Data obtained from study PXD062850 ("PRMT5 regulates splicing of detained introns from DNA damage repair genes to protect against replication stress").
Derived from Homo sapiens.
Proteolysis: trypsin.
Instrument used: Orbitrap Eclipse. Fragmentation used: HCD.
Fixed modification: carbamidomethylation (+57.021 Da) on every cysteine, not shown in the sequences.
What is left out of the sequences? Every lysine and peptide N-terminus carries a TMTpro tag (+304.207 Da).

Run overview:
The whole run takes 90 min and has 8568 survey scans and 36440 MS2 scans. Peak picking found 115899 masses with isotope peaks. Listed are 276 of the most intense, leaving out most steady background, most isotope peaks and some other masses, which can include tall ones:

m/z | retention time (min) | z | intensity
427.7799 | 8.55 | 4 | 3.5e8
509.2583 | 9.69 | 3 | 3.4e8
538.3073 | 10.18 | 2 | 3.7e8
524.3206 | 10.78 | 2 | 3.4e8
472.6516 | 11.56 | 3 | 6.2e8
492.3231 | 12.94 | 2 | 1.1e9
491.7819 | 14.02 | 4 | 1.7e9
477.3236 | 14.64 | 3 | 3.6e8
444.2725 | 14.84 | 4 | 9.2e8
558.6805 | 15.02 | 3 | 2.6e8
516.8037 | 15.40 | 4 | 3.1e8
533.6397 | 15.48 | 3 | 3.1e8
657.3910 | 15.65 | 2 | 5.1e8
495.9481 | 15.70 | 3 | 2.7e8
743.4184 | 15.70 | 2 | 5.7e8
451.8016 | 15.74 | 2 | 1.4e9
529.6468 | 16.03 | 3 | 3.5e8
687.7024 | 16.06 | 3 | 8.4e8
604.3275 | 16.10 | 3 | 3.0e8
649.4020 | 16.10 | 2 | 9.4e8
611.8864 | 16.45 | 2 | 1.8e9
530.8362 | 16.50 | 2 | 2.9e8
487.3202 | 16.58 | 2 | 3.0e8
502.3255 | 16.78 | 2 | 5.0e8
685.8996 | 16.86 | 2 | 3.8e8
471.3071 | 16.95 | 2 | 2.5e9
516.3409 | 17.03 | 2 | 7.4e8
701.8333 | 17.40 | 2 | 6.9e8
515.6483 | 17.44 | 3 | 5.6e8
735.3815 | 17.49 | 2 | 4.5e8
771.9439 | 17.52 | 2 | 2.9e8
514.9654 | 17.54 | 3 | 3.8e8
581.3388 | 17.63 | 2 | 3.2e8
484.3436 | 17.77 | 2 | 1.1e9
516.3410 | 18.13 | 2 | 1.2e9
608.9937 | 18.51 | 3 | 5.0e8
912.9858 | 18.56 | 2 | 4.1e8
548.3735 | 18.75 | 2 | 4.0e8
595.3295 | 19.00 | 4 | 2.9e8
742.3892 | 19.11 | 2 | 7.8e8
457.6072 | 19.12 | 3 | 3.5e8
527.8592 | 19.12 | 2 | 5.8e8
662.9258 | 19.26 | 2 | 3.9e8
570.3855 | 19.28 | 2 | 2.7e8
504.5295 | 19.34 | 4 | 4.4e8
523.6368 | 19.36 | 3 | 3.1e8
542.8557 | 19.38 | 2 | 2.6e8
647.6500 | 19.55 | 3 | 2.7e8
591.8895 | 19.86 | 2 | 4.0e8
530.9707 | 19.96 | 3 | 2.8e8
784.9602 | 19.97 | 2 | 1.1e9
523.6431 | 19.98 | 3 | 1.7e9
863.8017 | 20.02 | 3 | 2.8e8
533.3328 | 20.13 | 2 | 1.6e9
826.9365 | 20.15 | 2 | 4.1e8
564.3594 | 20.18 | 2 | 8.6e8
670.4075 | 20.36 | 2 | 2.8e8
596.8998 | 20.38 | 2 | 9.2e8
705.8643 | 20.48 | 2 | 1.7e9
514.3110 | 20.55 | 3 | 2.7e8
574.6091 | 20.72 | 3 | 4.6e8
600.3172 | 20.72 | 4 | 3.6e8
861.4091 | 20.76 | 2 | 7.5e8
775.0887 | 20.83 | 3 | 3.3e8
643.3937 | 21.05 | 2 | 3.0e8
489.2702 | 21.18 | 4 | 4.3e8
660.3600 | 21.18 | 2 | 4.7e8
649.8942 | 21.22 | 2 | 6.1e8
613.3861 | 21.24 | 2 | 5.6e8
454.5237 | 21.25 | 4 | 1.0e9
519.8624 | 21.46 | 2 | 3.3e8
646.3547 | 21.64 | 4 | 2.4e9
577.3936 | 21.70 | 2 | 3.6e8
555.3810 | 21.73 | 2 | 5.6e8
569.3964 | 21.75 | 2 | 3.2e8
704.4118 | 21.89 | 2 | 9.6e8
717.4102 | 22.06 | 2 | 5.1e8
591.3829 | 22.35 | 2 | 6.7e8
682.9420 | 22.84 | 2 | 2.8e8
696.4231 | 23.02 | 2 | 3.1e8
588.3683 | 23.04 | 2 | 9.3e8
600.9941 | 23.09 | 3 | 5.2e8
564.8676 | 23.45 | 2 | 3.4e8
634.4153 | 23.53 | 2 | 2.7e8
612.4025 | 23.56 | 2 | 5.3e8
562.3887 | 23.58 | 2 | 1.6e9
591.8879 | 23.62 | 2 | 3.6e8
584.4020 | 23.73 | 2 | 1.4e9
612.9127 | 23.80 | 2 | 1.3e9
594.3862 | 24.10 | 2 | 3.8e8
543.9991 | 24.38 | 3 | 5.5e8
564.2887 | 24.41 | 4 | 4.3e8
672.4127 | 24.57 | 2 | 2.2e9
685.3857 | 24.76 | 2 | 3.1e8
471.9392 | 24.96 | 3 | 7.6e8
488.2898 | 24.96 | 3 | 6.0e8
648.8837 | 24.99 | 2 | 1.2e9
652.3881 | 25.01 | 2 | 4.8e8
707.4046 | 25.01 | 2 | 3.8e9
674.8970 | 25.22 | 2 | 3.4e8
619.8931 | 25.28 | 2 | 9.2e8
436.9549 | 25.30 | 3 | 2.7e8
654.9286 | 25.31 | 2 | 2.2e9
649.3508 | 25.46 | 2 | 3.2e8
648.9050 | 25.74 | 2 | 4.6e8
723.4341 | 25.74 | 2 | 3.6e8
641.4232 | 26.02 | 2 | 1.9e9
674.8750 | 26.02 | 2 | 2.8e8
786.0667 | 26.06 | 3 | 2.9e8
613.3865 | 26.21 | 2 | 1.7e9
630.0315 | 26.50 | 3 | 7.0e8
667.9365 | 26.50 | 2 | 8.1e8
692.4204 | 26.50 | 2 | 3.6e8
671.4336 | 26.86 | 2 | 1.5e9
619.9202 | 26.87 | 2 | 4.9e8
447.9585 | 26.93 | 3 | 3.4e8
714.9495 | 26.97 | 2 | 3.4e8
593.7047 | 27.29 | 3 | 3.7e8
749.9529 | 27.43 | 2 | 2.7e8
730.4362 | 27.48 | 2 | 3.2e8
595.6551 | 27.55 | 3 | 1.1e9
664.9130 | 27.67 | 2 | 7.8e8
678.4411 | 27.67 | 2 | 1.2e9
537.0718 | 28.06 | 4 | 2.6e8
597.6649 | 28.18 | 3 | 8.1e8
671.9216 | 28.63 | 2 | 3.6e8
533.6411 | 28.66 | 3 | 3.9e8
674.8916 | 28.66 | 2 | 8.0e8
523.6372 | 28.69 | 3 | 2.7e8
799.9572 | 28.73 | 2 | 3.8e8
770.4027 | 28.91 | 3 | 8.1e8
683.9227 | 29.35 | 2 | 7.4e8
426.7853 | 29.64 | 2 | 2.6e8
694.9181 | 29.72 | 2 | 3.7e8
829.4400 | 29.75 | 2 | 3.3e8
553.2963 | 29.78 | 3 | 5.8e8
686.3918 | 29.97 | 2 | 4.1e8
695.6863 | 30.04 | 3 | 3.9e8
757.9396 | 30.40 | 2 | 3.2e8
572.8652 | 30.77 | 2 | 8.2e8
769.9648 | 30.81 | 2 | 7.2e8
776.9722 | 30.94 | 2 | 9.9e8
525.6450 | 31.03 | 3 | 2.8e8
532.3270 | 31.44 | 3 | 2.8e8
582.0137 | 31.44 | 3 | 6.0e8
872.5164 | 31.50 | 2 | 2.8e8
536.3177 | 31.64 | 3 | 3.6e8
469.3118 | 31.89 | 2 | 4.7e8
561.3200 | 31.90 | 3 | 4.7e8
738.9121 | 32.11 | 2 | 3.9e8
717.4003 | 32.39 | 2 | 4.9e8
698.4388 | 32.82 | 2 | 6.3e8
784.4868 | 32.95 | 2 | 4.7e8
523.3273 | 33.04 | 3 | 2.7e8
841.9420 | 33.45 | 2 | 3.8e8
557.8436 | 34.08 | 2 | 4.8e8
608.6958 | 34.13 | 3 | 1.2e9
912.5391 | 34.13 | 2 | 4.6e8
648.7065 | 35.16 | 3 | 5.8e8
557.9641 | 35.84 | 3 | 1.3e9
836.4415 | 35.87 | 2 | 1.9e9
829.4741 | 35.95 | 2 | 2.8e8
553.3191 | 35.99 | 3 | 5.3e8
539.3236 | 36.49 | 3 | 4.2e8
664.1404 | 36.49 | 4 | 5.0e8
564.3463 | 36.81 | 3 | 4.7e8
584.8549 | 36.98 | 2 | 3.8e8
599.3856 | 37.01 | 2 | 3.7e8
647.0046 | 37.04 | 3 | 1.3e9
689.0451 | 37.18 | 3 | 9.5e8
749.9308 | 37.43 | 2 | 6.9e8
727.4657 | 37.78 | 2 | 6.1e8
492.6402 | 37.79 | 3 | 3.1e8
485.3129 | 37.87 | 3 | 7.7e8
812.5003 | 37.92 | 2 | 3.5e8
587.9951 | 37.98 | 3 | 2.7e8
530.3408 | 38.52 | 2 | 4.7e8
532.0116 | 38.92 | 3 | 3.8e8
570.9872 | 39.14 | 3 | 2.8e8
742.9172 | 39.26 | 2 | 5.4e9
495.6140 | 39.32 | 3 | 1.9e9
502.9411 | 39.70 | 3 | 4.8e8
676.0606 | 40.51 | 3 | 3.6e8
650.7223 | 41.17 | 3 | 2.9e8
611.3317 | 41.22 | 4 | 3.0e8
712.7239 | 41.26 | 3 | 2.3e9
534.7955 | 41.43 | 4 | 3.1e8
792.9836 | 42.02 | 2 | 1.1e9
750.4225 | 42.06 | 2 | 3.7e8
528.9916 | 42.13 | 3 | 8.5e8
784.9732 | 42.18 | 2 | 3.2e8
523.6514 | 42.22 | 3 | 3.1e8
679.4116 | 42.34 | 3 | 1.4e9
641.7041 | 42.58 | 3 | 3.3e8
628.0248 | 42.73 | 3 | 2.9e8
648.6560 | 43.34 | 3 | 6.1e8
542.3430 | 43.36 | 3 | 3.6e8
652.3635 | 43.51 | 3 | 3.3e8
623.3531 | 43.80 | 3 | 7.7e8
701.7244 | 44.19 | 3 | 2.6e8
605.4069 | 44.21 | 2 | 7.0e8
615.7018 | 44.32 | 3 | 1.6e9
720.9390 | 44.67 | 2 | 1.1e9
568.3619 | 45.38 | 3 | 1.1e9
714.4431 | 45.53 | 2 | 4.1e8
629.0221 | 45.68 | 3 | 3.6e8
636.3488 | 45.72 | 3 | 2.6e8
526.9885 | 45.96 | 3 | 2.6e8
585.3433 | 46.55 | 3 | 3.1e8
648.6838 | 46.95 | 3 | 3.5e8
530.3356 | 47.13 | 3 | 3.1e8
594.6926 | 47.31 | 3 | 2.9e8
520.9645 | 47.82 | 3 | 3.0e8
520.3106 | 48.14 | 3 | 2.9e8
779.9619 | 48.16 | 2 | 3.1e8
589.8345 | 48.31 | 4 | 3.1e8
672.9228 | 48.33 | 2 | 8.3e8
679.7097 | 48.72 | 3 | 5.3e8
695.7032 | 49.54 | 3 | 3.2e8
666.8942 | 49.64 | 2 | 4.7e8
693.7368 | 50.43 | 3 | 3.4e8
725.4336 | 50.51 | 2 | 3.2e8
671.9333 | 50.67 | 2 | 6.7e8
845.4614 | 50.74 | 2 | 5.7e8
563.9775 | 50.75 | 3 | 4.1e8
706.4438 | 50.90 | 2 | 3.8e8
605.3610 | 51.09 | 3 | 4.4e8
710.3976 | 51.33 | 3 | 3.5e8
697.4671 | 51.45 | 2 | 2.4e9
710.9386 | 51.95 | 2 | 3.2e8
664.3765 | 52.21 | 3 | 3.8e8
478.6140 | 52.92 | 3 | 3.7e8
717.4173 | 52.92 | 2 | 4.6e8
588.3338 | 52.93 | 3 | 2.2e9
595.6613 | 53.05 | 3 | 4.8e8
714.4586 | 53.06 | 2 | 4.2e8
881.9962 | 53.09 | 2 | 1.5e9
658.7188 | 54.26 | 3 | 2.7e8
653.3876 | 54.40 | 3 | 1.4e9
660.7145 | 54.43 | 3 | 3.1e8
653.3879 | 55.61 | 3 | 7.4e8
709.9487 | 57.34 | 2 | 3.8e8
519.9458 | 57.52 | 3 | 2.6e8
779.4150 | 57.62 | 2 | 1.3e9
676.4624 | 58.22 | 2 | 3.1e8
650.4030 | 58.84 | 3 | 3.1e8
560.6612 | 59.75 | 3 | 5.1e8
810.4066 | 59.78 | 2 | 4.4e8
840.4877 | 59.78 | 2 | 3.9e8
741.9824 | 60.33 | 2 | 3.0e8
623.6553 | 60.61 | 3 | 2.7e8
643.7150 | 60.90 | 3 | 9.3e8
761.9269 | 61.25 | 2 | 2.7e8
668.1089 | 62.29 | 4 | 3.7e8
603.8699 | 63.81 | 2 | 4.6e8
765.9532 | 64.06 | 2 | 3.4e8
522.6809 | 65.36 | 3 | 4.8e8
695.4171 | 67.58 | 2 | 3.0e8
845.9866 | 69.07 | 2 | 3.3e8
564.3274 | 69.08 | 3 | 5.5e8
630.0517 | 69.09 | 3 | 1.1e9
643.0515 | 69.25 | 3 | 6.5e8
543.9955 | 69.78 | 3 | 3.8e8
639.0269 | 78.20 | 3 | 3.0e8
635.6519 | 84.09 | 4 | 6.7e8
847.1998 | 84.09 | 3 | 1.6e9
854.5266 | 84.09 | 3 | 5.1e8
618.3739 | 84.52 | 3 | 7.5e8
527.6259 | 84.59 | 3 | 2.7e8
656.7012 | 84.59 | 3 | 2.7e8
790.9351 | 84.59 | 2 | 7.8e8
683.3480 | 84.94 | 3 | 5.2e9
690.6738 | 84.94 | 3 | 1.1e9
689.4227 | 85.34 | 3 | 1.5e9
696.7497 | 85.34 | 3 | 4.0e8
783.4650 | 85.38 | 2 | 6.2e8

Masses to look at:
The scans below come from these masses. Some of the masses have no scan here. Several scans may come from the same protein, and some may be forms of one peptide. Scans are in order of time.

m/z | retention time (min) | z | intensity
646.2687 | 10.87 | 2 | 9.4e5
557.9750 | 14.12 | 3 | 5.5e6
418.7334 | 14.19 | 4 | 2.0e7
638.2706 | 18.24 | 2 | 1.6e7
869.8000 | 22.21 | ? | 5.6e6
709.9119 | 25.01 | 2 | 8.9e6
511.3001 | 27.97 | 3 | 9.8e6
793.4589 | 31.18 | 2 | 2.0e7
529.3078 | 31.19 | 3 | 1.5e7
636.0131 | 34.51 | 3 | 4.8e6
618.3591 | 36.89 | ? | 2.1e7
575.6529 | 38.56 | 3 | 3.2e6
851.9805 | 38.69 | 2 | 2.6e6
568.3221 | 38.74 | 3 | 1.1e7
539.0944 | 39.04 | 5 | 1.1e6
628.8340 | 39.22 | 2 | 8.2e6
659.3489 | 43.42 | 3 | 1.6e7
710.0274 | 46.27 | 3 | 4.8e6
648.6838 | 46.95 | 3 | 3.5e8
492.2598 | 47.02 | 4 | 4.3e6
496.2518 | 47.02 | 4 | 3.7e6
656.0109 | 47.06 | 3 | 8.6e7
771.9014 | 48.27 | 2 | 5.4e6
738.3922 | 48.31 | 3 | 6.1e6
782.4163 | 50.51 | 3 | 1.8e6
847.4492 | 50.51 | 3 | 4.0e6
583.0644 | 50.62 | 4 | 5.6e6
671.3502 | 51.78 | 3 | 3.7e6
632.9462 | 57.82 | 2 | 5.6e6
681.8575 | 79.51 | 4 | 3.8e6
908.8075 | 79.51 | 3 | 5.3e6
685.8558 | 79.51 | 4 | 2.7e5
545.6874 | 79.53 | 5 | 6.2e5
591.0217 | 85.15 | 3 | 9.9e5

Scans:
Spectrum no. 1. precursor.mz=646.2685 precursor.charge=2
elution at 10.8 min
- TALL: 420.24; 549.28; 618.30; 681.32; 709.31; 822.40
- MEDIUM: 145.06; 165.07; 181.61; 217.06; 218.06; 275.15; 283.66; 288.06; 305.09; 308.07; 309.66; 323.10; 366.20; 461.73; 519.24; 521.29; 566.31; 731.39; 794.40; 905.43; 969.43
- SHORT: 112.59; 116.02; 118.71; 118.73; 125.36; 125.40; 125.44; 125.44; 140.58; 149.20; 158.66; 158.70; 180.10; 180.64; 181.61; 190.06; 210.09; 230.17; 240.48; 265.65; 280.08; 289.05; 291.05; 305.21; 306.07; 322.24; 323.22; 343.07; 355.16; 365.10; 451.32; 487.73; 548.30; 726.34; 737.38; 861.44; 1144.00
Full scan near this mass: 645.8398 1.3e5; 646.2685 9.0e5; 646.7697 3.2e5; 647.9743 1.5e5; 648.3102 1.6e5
Peak identities: {"709.31": "b3", "822.40": "b4", "549.28": "b2", "681.32": "a3", "420.24": "b1", "305.09": "y3-H2O", "794.40": "a4", "218.06": "int(CG)", "323.10": "y3", "905.43": "b5-CH4SO", "308.07": "int(M[Oxidation]C)", "521.29": "a2", "969.43": "b5", "145.06": "y2-H2O", "305.21": "whole tag", "190.06": "int(CG-CO)", "365.10": "int(M[Oxidation]CG)", "280.08": "int(M[Oxidation]C-CO)"}
Assignment: DECLM[Oxidation]CGS [very high, 99%]

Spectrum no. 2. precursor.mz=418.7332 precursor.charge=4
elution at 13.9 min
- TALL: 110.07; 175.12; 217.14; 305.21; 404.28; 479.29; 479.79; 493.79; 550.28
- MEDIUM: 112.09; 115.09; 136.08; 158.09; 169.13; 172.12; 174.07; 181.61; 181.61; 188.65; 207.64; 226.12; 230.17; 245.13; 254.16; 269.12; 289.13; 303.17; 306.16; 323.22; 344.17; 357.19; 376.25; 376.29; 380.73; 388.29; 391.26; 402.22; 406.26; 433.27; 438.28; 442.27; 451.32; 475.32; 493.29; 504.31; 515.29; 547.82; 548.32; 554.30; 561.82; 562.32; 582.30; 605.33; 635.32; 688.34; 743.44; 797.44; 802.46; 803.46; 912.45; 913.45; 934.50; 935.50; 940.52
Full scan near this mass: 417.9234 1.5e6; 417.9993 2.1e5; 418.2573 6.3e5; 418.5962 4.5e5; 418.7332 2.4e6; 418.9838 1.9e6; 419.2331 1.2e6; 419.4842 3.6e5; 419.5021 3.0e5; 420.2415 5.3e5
Peak identities: {"110.07": "imm. H", "175.12": "y1", "305.21": "whole tag", "550.28": "y4", "404.28": "b1", "493.79": "b6++ isotope", "289.13": "y2-NH3", "306.16": "y2", "493.29": "b6++", "158.09": "y1-NH3", "376.29": "a1", "380.73": "b4++", "475.32": "b2", "357.19": "int(AER)", "912.45": "y7", "112.09": "imm. R-NH3", "743.44": "b4-NH3", "402.22": "y3-NH3", "344.17": "y5++", "561.82": "b7++"}
Assignment: VAERPQHMLMR [very high, 99%]

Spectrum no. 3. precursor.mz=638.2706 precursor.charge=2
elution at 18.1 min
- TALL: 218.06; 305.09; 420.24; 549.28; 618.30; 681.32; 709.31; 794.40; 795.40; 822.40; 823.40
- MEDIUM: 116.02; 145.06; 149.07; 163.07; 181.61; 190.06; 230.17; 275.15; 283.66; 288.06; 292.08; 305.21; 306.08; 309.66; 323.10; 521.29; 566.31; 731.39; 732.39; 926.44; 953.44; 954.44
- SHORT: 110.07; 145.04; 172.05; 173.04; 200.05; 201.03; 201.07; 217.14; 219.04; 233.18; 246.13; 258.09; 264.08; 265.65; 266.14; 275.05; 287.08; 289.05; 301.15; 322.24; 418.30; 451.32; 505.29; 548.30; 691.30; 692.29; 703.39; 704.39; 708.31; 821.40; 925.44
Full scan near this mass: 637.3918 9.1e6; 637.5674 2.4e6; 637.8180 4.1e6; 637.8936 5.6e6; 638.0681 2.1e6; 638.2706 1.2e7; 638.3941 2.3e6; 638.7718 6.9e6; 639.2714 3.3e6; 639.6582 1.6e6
Relative to scan 1, this peptide measures about 16.00 Da lighter. Recurring here: that scan's b1, b2, b3, b4 and y3. Shifted by that mass: that scan's b5 to 953.44.
Peak identities: {"709.31": "b3", "822.40": "b4", "549.28": "b2", "420.24": "b1", "305.09": "y3-H2O", "681.32": "a3", "794.40": "a4", "218.06": "int(CG)", "323.10": "y3", "145.06": "y2-H2O", "190.06": "int(CG-CO)", "292.08": "int(MC)", "305.21": "whole tag", "521.29": "a2", "163.07": "y2", "953.44": "b5", "925.44": "a5", "691.30": "b3-H2O", "264.08": "int(MC-CO)"}
Assignment: DECLMCGS [very high, 99%]

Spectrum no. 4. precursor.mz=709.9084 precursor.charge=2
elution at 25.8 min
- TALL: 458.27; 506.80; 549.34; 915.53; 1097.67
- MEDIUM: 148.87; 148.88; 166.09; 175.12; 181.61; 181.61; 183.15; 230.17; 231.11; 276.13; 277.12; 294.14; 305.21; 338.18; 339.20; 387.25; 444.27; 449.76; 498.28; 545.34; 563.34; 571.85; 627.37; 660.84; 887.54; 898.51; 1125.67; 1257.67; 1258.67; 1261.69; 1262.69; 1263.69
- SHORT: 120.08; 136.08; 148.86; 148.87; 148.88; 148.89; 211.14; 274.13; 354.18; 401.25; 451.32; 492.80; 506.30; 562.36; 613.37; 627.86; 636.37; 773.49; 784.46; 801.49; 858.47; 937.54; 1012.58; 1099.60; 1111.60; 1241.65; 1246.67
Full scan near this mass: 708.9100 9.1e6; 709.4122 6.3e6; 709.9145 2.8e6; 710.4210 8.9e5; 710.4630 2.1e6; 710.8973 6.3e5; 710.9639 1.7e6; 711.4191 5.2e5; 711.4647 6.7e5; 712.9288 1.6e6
Peak identities: {"506.80": "b7++", "458.27": "b6++", "915.53": "b6", "1097.67": "a8", "276.13": "y2-H2O", "563.34": "b8++", "277.12": "y2-NH3", "898.51": "b6-NH3", "627.37": "b9++", "1125.67": "b8", "183.15": "int(PI-CO)", "887.54": "a6", "294.14": "y2", "339.20": "int(PIQ)", "498.28": "b7-NH3++", "545.34": "b2-NH3", "166.09": "y1", "305.21": "whole tag", "449.76": "b6-NH3++", "120.08": "imm. F", "562.36": "b2", "773.49": "a5", "784.46": "b5-NH3", "801.49": "b5", "211.14": "int(PI)", "354.18": "int(PAAN)", "401.25": "b5++", "1012.58": "b7"}
Assignment: TRPAANPIQF [very high, 99%]

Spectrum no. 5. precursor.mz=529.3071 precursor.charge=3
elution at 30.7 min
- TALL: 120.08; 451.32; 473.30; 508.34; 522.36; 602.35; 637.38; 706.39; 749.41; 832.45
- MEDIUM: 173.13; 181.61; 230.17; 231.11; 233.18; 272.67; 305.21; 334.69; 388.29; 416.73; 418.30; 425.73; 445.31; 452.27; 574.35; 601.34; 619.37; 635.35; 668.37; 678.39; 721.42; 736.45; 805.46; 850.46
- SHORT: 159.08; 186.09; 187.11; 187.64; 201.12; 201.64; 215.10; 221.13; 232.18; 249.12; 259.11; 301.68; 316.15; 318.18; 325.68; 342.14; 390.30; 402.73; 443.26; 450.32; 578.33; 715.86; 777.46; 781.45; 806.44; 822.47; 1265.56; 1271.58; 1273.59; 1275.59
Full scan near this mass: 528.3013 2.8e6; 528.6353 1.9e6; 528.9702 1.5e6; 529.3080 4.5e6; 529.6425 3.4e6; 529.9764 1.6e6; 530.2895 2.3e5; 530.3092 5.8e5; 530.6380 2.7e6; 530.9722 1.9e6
Peak identities: {"451.32": "y1", "706.39": "b4", "508.34": "y2", "305.21": "whole tag", "805.46": "b5", "668.37": "y3", "635.35": "b3", "678.39": "a4", "418.30": "b1", "334.69": "y3++", "781.45": "y4", "777.46": "a5", "578.33": "b2", "390.30": "a1"}
Assignment: LCGAVICGK [very high, 99%]
Likely co-fragmented peptide: PAEFTVDAK, 3+, precursor 529.31. Ions: b2 473.30, y2 522.36, b3 602.35, y3 637.38, y4 736.45, b4 749.41, b5 850.46

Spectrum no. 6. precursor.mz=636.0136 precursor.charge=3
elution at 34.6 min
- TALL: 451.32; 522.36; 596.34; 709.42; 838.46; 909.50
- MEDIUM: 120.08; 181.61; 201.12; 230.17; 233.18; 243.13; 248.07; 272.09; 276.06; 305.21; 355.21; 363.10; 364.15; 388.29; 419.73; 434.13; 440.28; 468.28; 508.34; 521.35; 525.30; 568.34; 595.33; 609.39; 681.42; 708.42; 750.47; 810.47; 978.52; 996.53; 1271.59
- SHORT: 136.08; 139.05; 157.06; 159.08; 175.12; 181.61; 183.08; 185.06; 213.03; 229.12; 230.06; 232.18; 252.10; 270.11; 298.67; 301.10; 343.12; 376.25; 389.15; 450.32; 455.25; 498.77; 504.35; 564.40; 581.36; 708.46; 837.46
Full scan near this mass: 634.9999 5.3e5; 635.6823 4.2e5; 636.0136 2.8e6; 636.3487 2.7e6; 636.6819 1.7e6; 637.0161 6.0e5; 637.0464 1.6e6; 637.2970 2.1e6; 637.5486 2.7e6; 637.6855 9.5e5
Peak identities: {"596.34": "b3", "522.36": "y2", "451.32": "y1", "709.42": "b4", "838.46": "b5", "909.50": "b6", "276.06": "int(CD)", "468.28": "b1", "525.30": "b2", "363.10": "int(SCD)", "750.47": "y4", "305.21": "whole tag", "1271.59": "b9", "568.34": "a3", "996.53": "b7", "243.13": "int(LE)", "248.07": "int(SC)", "978.52": "b7-H2O", "810.47": "a5", "681.42": "a4", "434.13": "int(ASCD)", "201.12": "int(DL-CO)", "440.28": "a1", "230.06": "int(SC-H2O)", "136.08": "imm. Y", "389.15": "int(CDL)", "159.08": "int(AS)", "229.12": "int(DL)", "504.35": "y2-H2O"}
Assignment: YGALEASCDLAK [very high, 99%]

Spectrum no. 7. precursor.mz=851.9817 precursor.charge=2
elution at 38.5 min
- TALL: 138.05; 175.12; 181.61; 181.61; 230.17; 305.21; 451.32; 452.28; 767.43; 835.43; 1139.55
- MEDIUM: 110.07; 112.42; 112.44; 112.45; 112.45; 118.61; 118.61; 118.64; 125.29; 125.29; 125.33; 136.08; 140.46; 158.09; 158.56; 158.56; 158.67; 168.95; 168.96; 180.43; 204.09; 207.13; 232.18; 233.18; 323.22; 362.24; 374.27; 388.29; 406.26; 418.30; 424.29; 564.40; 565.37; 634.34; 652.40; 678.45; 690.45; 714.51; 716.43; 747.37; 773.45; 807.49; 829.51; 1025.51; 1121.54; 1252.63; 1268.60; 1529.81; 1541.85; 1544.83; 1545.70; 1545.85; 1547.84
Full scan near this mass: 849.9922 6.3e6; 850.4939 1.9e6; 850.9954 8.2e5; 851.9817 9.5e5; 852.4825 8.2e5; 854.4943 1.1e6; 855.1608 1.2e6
Peak identities: {"452.28": "b1", "451.32": "y1", "305.21": "whole tag", "767.43": "b4", "1139.55": "b7", "564.40": "y2", "565.37": "b2", "424.29": "a1", "652.40": "b3", "1025.51": "b6", "1121.54": "b7-H2O", "678.45": "y3", "1252.63": "b8", "807.49": "y4"}
Assignment: FLSDEENLK [very high, 99%]

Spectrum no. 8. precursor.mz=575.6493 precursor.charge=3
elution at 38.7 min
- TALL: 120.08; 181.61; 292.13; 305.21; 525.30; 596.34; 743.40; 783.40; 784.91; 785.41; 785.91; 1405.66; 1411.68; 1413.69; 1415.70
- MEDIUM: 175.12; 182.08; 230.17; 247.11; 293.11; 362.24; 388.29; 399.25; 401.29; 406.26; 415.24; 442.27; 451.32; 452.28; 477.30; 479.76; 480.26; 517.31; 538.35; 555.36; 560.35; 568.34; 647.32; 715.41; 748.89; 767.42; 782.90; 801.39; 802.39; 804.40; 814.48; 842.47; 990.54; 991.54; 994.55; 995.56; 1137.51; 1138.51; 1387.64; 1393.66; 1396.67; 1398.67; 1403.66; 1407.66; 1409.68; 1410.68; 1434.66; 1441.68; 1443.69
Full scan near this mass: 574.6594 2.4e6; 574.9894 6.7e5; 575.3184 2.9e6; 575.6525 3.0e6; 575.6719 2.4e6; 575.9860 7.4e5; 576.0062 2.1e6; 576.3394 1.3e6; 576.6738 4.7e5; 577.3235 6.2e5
Peak identities: {"120.08": "imm. F", "305.21": "whole tag", "451.32": "y1", "767.42": "b4", "415.24": "y4++", "479.76": "y5++", "452.28": "b1"}
Assignment: FLSDEENLK and a sodium ion in place of a proton (+21.982 Da), position not fixed by the fragments [very low, 30%]; another sequence or form [moderate, 70%]

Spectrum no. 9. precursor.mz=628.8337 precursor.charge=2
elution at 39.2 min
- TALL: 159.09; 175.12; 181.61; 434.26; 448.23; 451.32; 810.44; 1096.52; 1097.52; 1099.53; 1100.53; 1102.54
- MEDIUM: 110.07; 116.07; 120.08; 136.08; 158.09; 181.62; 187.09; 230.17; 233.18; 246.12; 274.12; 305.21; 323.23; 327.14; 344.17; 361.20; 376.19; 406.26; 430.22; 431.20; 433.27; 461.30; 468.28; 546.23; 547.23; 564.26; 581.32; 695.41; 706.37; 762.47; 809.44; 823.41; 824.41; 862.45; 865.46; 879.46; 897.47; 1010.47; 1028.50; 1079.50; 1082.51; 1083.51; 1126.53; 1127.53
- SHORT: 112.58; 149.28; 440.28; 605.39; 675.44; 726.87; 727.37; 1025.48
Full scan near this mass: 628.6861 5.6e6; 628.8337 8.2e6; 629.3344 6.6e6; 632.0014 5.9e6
Peak identities: {"448.23": "y3", "175.12": "y1", "159.09": "imm. W", "434.26": "b1", "809.44": "b4", "305.21": "whole tag", "581.32": "b2", "344.17": "y2-NH3", "158.09": "y1-NH3", "361.20": "y2", "120.08": "imm. F", "823.41": "y6", "430.22": "y3-H2O", "406.26": "a1", "431.20": "y3-NH3", "376.19": "int(FLD)", "546.23": "y4-NH3"}
Assignment: EFLDSWR [very high, 98%]

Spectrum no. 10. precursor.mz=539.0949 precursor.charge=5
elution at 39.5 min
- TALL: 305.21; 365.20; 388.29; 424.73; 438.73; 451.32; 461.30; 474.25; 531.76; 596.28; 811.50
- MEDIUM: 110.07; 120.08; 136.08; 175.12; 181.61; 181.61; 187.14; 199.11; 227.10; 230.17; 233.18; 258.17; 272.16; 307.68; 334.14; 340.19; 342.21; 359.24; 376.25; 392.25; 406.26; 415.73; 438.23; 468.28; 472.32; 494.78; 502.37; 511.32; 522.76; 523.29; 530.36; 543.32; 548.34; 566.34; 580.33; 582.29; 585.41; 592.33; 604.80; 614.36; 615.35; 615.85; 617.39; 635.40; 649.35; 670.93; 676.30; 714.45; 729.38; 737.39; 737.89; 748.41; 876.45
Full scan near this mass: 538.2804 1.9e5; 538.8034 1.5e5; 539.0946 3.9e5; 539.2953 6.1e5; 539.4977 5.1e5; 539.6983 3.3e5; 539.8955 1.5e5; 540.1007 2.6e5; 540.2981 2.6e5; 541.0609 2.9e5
Peak identities: {"531.76": "b7++", "365.20": "b4++", "811.50": "y7", "305.21": "whole tag", "438.73": "b5++", "474.25": "b6++", "596.28": "b8++", "585.41": "y5", "272.16": "b2++", "227.10": "int(PE)", "175.12": "y1", "340.19": "int(PEL)", "406.26": "b1", "714.45": "y6", "543.32": "b2", "729.38": "b4", "530.36": "int(PK)", "670.93": "y9++", "199.11": "int(PE-CO)", "472.32": "y4", "307.68": "b3++", "502.37": "int(PK-CO)", "359.24": "y3", "120.08": "imm. F", "522.76": "b7-H2O++", "110.07": "imm. H", "334.14": "int(ADF)", "614.36": "b3", "876.45": "b5", "342.21": "y3-NH3", "676.30": "b9++"}
Assignment: THADFADECPKPELLAIR [very high, 99%]

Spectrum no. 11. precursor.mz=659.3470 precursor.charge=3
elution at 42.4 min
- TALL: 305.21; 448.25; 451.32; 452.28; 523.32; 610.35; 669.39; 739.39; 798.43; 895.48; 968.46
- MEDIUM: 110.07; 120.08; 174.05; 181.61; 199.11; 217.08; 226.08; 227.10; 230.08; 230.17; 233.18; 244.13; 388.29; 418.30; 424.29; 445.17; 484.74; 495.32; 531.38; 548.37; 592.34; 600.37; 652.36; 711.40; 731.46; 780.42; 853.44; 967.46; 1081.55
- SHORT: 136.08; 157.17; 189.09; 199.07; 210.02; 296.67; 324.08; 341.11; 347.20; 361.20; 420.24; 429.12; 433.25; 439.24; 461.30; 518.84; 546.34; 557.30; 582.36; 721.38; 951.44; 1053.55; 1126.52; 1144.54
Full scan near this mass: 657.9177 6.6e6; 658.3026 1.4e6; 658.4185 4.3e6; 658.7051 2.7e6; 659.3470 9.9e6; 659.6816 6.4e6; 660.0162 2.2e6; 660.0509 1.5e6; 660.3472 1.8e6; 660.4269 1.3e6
Peak identities: {"968.46": "b6", "895.48": "y4", "452.28": "b1", "448.25": "y4++", "523.32": "b2", "451.32": "y1", "669.39": "y2", "739.39": "b4", "305.21": "whole tag", "798.43": "y3", "610.35": "b3", "199.11": "int(PE-CO)", "592.34": "b3-H2O", "227.10": "int(PE)", "652.36": "y2-NH3", "424.29": "a1", "853.44": "b5", "120.08": "imm. F", "780.42": "y3-H2O", "445.17": "int(PEW[Dioxidation])", "711.40": "a4", "1081.55": "b7", "217.08": "int(SE)", "230.08": "int(ND)", "495.32": "a2", "721.38": "b4-H2O", "951.44": "b6-NH3", "439.24": "y4-H2O++", "199.07": "int(SE-H2O)", "582.36": "a3", "189.09": "int(SE-CO)", "1053.55": "a7"}
Assignment: FASENDLPEW[Dioxidation]K [high, 90%]

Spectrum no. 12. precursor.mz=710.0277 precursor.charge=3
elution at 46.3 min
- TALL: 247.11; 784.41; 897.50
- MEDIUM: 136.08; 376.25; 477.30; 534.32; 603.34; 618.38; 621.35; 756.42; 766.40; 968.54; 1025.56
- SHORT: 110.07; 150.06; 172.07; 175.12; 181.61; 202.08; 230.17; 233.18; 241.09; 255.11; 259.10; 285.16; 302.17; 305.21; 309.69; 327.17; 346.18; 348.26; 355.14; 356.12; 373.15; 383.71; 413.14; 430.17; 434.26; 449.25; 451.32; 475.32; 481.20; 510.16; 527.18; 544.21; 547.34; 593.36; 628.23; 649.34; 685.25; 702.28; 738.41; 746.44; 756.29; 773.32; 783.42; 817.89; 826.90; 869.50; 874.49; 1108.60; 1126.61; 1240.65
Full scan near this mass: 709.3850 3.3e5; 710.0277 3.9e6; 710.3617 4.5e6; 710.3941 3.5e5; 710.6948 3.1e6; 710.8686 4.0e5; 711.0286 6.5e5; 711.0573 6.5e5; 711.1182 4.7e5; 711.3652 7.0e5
Peak identities: {"247.11": "y2", "784.41": "b5", "897.50": "b6", "621.35": "b4", "968.54": "b7", "376.25": "b1", "136.08": "imm. Y", "756.42": "a5", "766.40": "b5-H2O", "603.34": "b4-H2O", "477.30": "b2", "1025.56": "b8", "534.32": "b3", "869.50": "a6", "259.10": "int(GNS)", "305.21": "whole tag", "1126.61": "b9", "172.07": "int(NG)", "593.36": "a4", "373.15": "int(NGNS)", "348.26": "a1", "202.08": "int(NS)", "285.16": "int(NGL)", "1240.65": "b10", "241.09": "int(GNS-H2O)", "150.06": "y1", "346.18": "y3", "1108.60": "b9-H2O"}
Assignment: ATGSYIAGTNGNSNGLVPM [very high, 99%]

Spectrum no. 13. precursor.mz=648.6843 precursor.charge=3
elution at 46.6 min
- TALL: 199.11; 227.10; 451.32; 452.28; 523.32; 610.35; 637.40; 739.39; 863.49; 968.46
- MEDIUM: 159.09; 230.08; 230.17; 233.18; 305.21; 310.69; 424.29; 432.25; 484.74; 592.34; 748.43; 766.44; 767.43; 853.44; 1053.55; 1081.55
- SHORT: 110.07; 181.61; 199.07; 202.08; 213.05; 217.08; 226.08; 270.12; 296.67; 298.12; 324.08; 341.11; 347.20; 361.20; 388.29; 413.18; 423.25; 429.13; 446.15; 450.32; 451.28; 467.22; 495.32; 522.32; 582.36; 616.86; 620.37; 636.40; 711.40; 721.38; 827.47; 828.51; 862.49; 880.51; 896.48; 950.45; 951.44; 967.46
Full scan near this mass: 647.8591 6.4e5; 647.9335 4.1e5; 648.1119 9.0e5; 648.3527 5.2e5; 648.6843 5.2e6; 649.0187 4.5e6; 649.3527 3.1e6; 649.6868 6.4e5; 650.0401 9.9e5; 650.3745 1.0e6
Relative to scan 11, the neutral mass is about 31.99 Da lighter. Recurring here: that scan's b1, b2, b3, b4, b5, b6, b7 and y1. Shifted by that mass, divided by the ion's charge: scan 11's y2 to 637.40, y3 to 766.44, y4 to 863.49, y4++ to 432.25.
Peak identities: {"968.46": "b6", "637.40": "y2", "451.32": "y1", "863.49": "y4", "523.32": "b2", "452.28": "b1", "199.11": "int(PE-CO)", "227.10": "int(PE)", "739.39": "b4", "610.35": "b3", "766.44": "y3", "305.21": "whole tag", "159.09": "imm. W", "592.34": "b3-H2O", "432.25": "y4++", "1081.55": "b7", "424.29": "a1", "310.69": "y2-NH3++", "748.43": "y3-H2O", "853.44": "b5", "230.08": "int(ND)", "1053.55": "a7", "217.08": "int(SE)", "495.32": "a2", "711.40": "a4", "721.38": "b4-H2O", "423.25": "y4-H2O++", "951.44": "b6-NH3", "950.45": "b6-H2O", "582.36": "a3", "199.07": "int(SE-H2O)", "413.18": "int(PEW)", "446.15": "int(SEND)", "620.37": "y2-NH3", "202.08": "int(ND-CO)"}
Assignment: FASENDLPEWK [very high, 99%]

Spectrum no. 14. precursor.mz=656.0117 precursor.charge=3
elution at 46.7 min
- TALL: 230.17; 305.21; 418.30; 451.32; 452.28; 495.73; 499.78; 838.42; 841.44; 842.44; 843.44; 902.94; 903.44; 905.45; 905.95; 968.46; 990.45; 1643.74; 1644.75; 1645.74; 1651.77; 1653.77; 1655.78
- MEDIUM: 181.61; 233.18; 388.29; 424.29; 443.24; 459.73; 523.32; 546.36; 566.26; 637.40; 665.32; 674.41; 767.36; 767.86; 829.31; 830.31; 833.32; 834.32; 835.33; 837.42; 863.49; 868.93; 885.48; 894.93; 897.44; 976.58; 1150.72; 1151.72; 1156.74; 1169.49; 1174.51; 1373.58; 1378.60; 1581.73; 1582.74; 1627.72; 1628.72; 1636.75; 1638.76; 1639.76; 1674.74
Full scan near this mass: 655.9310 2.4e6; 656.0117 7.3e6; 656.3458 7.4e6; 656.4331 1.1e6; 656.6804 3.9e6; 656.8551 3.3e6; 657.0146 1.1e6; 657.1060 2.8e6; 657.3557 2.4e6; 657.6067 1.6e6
Compared with scan 13, the neutral mass is about 21.98 Da heavier. Shared peaks include scan 13's b1, b2, b6, y1 and y2. Shifted by that mass, divided by the ion's charge: that scan's y4 to 885.48, y4++ to 443.24.
Peak identities: {"305.21": "whole tag", "499.78": "y5++", "452.28": "b1", "451.32": "y1", "968.46": "b6", "637.40": "y2", "885.48": "y4", "424.29": "a1", "523.32": "b2", "443.24": "y4++"}
Assignment: FASENDLPEWK plus a sodium ion in place of a proton (+21.982 Da), site not determined [high, 90%]

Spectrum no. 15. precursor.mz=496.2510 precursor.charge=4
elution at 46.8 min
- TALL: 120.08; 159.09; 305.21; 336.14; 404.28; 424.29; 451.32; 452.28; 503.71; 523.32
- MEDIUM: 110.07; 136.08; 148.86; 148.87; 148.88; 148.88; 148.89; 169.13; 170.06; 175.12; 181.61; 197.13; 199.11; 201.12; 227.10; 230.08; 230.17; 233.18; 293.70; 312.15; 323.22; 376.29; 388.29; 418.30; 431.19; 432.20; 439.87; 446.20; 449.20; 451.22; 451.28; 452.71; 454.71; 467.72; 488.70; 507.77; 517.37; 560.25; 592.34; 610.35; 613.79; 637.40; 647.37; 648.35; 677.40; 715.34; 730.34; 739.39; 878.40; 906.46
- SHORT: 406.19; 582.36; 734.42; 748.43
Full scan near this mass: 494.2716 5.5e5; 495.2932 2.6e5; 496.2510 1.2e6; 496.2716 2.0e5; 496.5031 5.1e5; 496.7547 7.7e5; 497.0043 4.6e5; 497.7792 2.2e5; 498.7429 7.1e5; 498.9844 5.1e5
Peak identities: nothing assigned
Assignment: unassigned

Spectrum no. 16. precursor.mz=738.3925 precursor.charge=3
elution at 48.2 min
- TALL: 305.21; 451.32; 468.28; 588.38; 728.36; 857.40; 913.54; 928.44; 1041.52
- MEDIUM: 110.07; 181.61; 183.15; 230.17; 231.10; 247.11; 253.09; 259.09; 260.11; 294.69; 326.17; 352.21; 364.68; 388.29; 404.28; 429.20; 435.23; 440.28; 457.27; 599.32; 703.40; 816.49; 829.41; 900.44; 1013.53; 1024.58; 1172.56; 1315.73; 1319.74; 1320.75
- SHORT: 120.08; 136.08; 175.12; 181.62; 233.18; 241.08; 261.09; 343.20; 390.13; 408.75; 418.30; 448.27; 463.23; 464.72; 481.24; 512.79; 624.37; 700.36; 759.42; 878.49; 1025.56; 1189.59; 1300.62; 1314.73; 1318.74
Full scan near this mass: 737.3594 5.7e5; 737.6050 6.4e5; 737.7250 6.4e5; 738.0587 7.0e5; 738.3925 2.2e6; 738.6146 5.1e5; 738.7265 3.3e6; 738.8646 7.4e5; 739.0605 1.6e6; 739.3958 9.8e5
Peak identities: {"928.44": "b5", "451.32": "y1", "857.40": "b4", "588.38": "y2", "1041.52": "b6", "728.36": "b3", "913.54": "y5", "468.28": "b1", "305.21": "whole tag", "599.32": "b2", "703.40": "y3", "294.69": "y2++", "110.07": "imm. H", "457.27": "y5++", "352.21": "y3++", "326.17": "int(PLD)", "440.28": "a1", "829.41": "a4", "1172.56": "b7", "253.09": "int(DH)", "900.44": "a5", "260.11": "int(MQ)", "816.49": "y4", "231.10": "int(EE-CO)", "1024.58": "y6-NH3", "259.09": "int(EE)", "1013.53": "a6", "241.08": "int(EE-H2O)", "512.79": "y6-NH3++", "136.08": "imm. Y", "463.23": "int(PLDH)", "343.20": "y3-H2O++", "408.75": "y4++", "700.36": "a3", "390.13": "int(MEE)", "261.09": "int(ME)", "1300.62": "b8", "448.27": "y5-H2O++"}
Assignment: YMEEAIMQPLDHK [very high, 99%]

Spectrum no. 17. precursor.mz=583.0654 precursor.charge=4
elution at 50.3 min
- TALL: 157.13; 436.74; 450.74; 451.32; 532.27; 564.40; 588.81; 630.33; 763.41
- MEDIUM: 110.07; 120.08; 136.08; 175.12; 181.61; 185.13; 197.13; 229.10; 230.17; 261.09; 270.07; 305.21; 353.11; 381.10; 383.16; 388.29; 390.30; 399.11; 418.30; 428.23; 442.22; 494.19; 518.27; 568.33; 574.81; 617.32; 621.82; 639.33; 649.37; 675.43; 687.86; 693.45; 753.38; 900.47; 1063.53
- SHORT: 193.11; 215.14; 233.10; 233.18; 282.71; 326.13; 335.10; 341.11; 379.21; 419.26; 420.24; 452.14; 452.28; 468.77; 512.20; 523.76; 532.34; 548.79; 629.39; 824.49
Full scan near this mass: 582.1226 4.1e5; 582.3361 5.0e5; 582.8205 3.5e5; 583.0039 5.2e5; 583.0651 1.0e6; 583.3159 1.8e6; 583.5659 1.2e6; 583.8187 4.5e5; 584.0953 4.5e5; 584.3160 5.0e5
Peak identities: {"450.74": "b5++", "451.32": "y1", "532.27": "b6++", "630.33": "b8-H2O++", "763.41": "b4", "564.40": "y2", "588.81": "b7++", "639.33": "b8++", "418.30": "b1", "110.07": "imm. H", "305.21": "whole tag", "900.47": "b5", "693.45": "y3", "687.86": "b9++", "136.08": "imm. Y", "261.09": "int(ME)", "197.13": "int(IT-H2O)", "753.38": "b10++", "229.10": "int(PM)", "442.22": "b5-NH3++", "1063.53": "b6", "675.43": "y3-H2O", "649.37": "b3", "390.30": "a1", "824.49": "y4", "282.71": "y2++", "233.10": "int(ME-CO)", "215.14": "int(IT)", "523.76": "b6-NH3++"}
Assignment: ICANHYITPMMELK [very high, 99%]

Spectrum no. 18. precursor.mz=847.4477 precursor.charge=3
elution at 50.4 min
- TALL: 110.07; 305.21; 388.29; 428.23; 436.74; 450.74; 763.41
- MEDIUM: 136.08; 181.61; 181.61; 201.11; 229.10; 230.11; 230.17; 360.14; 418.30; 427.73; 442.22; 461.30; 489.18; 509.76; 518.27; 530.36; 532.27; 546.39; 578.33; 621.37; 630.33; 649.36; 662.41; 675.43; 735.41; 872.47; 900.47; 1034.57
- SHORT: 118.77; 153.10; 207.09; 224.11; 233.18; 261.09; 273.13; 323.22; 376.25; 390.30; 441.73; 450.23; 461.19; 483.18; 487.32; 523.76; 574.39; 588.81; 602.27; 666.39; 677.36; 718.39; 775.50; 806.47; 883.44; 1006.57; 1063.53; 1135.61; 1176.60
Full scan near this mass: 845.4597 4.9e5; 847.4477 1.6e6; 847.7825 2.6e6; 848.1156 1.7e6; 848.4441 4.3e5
Compared with scan 17, the neutral mass is about 211.09 Da heavier. The peaks in common include scan 17's b1, b3, b4, b5, b5++, b6, b6++ and b7++. Shifted by that mass: that scan's y1 to 662.41 (y3 here), y2 to 775.50 (y4 here).
Peak identities: {"763.41": "b4", "450.74": "b5++", "110.07": "imm. H", "305.21": "whole tag", "418.30": "b1", "649.36": "b3", "532.27": "b6++", "900.47": "b5", "136.08": "imm. Y", "578.33": "b2", "735.41": "a4", "1034.57": "int(PMMELK)", "230.11": "y2", "442.22": "b5-NH3++", "229.10": "int(PM)", "489.18": "int(PMME)", "546.39": "int(LK)", "201.11": "int(PM-CO)", "530.36": "int(KP)", "662.41": "y3", "872.47": "a5", "360.14": "int(PMM)", "630.33": "b8-H2O++", "675.43": "int(ELK)", "621.37": "a3", "390.30": "a1", "261.09": "int(ME)", "1063.53": "b6", "588.81": "b7++", "602.27": "int(PMMEL)", "523.76": "b6-NH3++", "775.50": "y4", "461.19": "int(TPMM)", "806.47": "int(MELK)", "441.73": "b5-H2O++", "483.18": "int(CANH)", "1176.60": "b7"}
Assignment: ICANHYITPMMELKPN [very high, 99%]

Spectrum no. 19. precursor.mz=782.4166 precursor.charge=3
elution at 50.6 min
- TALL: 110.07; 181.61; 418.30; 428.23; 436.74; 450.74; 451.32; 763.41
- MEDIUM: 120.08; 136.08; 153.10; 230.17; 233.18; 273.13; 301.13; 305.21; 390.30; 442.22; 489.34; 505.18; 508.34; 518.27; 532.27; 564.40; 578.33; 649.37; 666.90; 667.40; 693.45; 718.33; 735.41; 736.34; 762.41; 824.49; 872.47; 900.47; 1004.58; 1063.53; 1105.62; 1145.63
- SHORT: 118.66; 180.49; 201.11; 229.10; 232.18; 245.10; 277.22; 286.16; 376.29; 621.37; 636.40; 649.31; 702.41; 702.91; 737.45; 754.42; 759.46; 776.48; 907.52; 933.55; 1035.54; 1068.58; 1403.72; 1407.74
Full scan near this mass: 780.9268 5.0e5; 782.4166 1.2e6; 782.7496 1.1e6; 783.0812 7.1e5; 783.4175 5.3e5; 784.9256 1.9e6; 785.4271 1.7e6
Compared with scan 17, the neutral mass is about 16.00 Da heavier. The peaks in common include that scan's b5, b5++, b6, b6++, y1, y2, y3 and y4.
Peak identities: {"763.41": "b4", "450.74": "b5++", "110.07": "imm. H", "451.32": "y1", "418.30": "b1", "649.37": "b3", "305.21": "whole tag", "1004.58": "y6-CH4SO", "532.27": "b6++", "564.40": "y2", "693.45": "y3", "136.08": "imm. Y", "900.47": "b5", "442.22": "b5-NH3++", "735.41": "a4", "872.47": "a5", "390.30": "a1", "578.33": "b2", "824.49": "y4", "1063.53": "b6", "273.13": "int(HY-CO)", "1105.62": "y7-CH4SO", "301.13": "int(HY)", "505.18": "int(PM[Oxidation]ME)", "1035.54": "a6", "1068.58": "y6", "907.52": "y5-CH4SO", "245.10": "int(PM[Oxidation])", "621.37": "a3"}
Assignment: ICANHYITPM[Oxidation]MELK [high, 95%]

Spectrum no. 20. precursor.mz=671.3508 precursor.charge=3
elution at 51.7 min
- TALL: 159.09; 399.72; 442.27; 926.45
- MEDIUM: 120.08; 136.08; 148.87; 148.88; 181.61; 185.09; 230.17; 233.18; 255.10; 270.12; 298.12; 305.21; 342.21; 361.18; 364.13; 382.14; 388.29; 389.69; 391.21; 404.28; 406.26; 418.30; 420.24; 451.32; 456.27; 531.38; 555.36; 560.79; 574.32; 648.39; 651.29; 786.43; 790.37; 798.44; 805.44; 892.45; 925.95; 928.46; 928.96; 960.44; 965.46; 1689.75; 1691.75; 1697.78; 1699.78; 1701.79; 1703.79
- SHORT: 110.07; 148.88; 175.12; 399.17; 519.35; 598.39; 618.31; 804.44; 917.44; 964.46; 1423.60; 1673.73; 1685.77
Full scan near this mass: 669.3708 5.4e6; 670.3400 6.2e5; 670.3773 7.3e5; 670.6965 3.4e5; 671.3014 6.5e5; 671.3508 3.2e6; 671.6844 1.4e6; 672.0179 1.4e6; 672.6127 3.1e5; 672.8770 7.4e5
Peak identities: {"451.32": "y1", "305.21": "whole tag", "120.08": "imm. F", "560.79": "y6++", "892.45": "b5", "406.26": "b1", "648.39": "b3", "519.35": "b2", "598.39": "y2", "618.31": "y7++"}
Assignment: TLEEDEEELFK, carrying a sodium ion in place of a proton (+21.982 Da) at an undetermined site [low, 40%]; another sequence or form [low, 60%]

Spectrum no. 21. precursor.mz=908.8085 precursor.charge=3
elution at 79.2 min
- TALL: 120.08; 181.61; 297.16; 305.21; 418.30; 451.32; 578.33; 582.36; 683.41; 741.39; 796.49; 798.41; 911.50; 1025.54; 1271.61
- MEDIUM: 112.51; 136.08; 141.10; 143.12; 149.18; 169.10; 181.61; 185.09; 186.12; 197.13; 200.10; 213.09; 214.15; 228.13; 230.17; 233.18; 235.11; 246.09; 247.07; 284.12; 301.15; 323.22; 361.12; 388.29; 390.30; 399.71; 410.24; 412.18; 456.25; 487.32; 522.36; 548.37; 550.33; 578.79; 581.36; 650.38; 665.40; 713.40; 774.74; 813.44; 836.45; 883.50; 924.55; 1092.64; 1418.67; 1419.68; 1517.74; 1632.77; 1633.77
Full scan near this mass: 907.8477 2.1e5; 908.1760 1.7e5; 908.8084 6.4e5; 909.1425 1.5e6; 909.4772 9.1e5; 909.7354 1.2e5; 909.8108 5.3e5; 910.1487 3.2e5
Peak identities: {"683.41": "y3", "451.32": "y1", "798.41": "b4", "297.16": "int(PAQ)", "578.33": "b2", "582.36": "y2", "418.30": "b1", "911.50": "b5", "1025.54": "b6", "796.49": "y4", "1271.61": "b8", "120.08": "imm. F", "305.21": "whole tag", "741.39": "b3", "713.40": "a3", "169.10": "int(PA)", "1092.64": "y7", "284.12": "int(DPA)", "361.12": "int(NMD)", "246.09": "int(NM)", "141.10": "int(PA-CO)", "390.30": "a1", "412.18": "int(DPAQ)", "213.09": "int(DP)", "883.50": "a5", "136.08": "imm. Y", "1419.68": "b9 isotope", "200.10": "int(AQ)", "550.33": "a2", "1633.77": "b11 isotope", "924.55": "y5", "228.13": "int(LN)", "1632.77": "b11", "1418.67": "b9", "185.09": "int(DP-CO)", "410.24": "int(PAQI)", "665.40": "y3-H2O", "1517.74": "b10", "247.07": "int(MD)"}
Assignment: LCYGLNMDFVDPAQITMK [very high, 99%]

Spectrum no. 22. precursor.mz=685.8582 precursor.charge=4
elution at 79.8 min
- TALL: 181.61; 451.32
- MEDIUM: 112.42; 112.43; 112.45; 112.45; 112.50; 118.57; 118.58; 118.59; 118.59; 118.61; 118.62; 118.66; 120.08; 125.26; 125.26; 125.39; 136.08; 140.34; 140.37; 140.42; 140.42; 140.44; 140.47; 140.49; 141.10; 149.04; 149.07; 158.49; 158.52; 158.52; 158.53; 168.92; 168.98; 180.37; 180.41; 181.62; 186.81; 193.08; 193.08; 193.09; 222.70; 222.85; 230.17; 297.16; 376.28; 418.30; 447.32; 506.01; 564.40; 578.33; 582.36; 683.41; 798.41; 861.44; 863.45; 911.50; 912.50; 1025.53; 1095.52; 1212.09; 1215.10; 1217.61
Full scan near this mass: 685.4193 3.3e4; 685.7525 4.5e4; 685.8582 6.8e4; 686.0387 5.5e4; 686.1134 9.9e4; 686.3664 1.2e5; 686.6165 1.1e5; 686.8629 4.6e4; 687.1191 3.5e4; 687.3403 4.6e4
Compared with scan 21, this peptide measures about 16.00 Da heavier. Recurring here: that scan's b1, b2, b4, b5, y1, y2 and y3.
Peak identities: {"451.32": "y1", "798.41": "b4", "136.08": "imm. Y", "683.41": "y3", "418.30": "b1", "120.08": "imm. F", "582.36": "y2", "912.50": "b5 isotope", "297.16": "int(PAQ)", "911.50": "b5", "578.33": "b2"}
Assignment: LCYGLNM[Oxidation]DFVDPAQITMK [high, 90%]

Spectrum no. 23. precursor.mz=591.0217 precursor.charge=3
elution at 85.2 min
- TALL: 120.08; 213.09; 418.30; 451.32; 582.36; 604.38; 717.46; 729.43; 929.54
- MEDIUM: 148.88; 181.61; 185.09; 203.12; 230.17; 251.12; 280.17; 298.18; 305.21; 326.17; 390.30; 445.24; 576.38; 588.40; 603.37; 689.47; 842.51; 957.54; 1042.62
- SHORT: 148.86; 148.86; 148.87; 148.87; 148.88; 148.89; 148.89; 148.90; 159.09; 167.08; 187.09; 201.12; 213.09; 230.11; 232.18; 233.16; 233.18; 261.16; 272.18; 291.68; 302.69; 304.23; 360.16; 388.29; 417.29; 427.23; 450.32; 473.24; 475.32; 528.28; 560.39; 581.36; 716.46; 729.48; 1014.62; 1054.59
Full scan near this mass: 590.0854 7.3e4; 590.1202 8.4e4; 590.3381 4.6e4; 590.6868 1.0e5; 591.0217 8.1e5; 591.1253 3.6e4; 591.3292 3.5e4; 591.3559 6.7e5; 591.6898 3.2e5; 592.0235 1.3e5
Peak identities: {"604.38": "b2", "451.32": "y1", "717.46": "b3", "213.09": "int(PD)", "418.30": "b1", "582.36": "y2", "929.54": "b5", "120.08": "imm. F", "729.43": "y3", "326.17": "int(IPD)", "576.38": "a2", "689.47": "a3", "390.30": "a1", "185.09": "int(PD-CO)", "305.21": "whole tag", "842.51": "y4", "1042.62": "b6", "957.54": "y5", "233.16": "int(LF-CO)", "1054.59": "y6", "261.16": "int(LF)", "473.24": "int(PDLF)", "159.09": "imm. W", "291.68": "y2++", "1014.62": "a6"}
Assignment: LWIPDLFMK [very high, 99%]

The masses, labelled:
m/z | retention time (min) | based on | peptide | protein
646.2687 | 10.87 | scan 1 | DECLM[Oxidation]CGS | RRM1
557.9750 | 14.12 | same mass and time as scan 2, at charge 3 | VAERPQHMLMR | RRM1
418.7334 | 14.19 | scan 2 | VAERPQHMLMR | RRM1
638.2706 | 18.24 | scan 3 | DECLMCGS | RRM1
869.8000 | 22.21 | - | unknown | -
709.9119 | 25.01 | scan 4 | TRPAANPIQF | RRM1
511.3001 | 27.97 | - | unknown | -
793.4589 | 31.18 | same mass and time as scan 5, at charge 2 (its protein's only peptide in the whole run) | LCGAVICGK | FGD3 (rests on one peptide)
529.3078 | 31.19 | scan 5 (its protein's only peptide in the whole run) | LCGAVICGK | FGD3 (rests on one peptide)
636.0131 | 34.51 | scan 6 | YGALEASCDLAK | RRM1
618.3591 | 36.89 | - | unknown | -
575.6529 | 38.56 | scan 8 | FLSDEENLK and a sodium ion in place of a proton (+21.982 Da), position not fixed by the fragments (only a guess) | PTS, if the peptide is right
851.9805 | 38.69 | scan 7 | FLSDEENLK | PTS
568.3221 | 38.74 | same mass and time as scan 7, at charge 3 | FLSDEENLK | PTS
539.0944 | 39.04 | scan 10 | THADFADECPKPELLAIR | RANBP1
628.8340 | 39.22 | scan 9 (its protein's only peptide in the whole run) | EFLDSWR | LIG4 (rests on one peptide)
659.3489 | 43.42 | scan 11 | FASENDLPEW[Dioxidation]K | RANBP1
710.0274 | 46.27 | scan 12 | ATGSYIAGTNGNSNGLVPM | RRM1
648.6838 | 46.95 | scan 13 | FASENDLPEWK | RANBP1
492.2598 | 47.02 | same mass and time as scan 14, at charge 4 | FASENDLPEWK with a sodium ion in place of a proton (+21.982 Da); the site is not settled | RANBP1
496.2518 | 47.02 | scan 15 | unknown | -
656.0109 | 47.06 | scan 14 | FASENDLPEWK and a sodium ion in place of a proton (+21.982 Da), position not fixed by the fragments | RANBP1
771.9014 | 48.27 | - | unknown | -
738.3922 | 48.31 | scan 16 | YMEEAIMQPLDHK | PTS
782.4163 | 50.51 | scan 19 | ICANHYITPM[Oxidation]MELK | RANBP1
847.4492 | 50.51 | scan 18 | ICANHYITPMMELKPN | RANBP1
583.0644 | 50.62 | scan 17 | ICANHYITPMMELK | RANBP1
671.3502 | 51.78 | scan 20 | TLEEDEEELFK with a sodium ion in place of a proton (+21.982 Da); the site is not settled (only a guess) | RANBP1, if the peptide is right
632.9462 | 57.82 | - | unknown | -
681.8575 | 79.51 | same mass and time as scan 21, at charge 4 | LCYGLNMDFVDPAQITMK | RRM1
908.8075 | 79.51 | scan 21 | LCYGLNMDFVDPAQITMK | RRM1
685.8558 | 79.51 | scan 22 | LCYGLNM[Oxidation]DFVDPAQITMK | RRM1
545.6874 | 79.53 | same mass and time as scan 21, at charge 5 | LCYGLNMDFVDPAQITMK | RRM1
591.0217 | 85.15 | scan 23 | LWIPDLFMK | RRM1

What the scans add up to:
- Scans 1, 2, 3, 4, 6, 12, 21, 22 and 23: 7 peptides of Ribonucleoside-diphosphate reductase large subunit (RRM1, P23921). These scans cover residues 25-42, 163-173, 257-275, 332-340, 537-548, 741-750 and 785-792 of its 792 residues.
- Scans 7 and 16: 2 peptides of 6-pyruvoyl tetrahydrobiopterin synthase (PTS, Q03393). These scans cover residues 30-38 and 79-91 of its 145 residues. Scan 8 may belong here too.
- Scans 10, 11, 13, 14, 17, 18 and 19: 4 peptides of Ran-specific GTPase-activating protein (RANBP1, P43487). These scans cover residues 58-68, 98-113 and 124-141 of its 201 residues. Scan 20 may belong here too.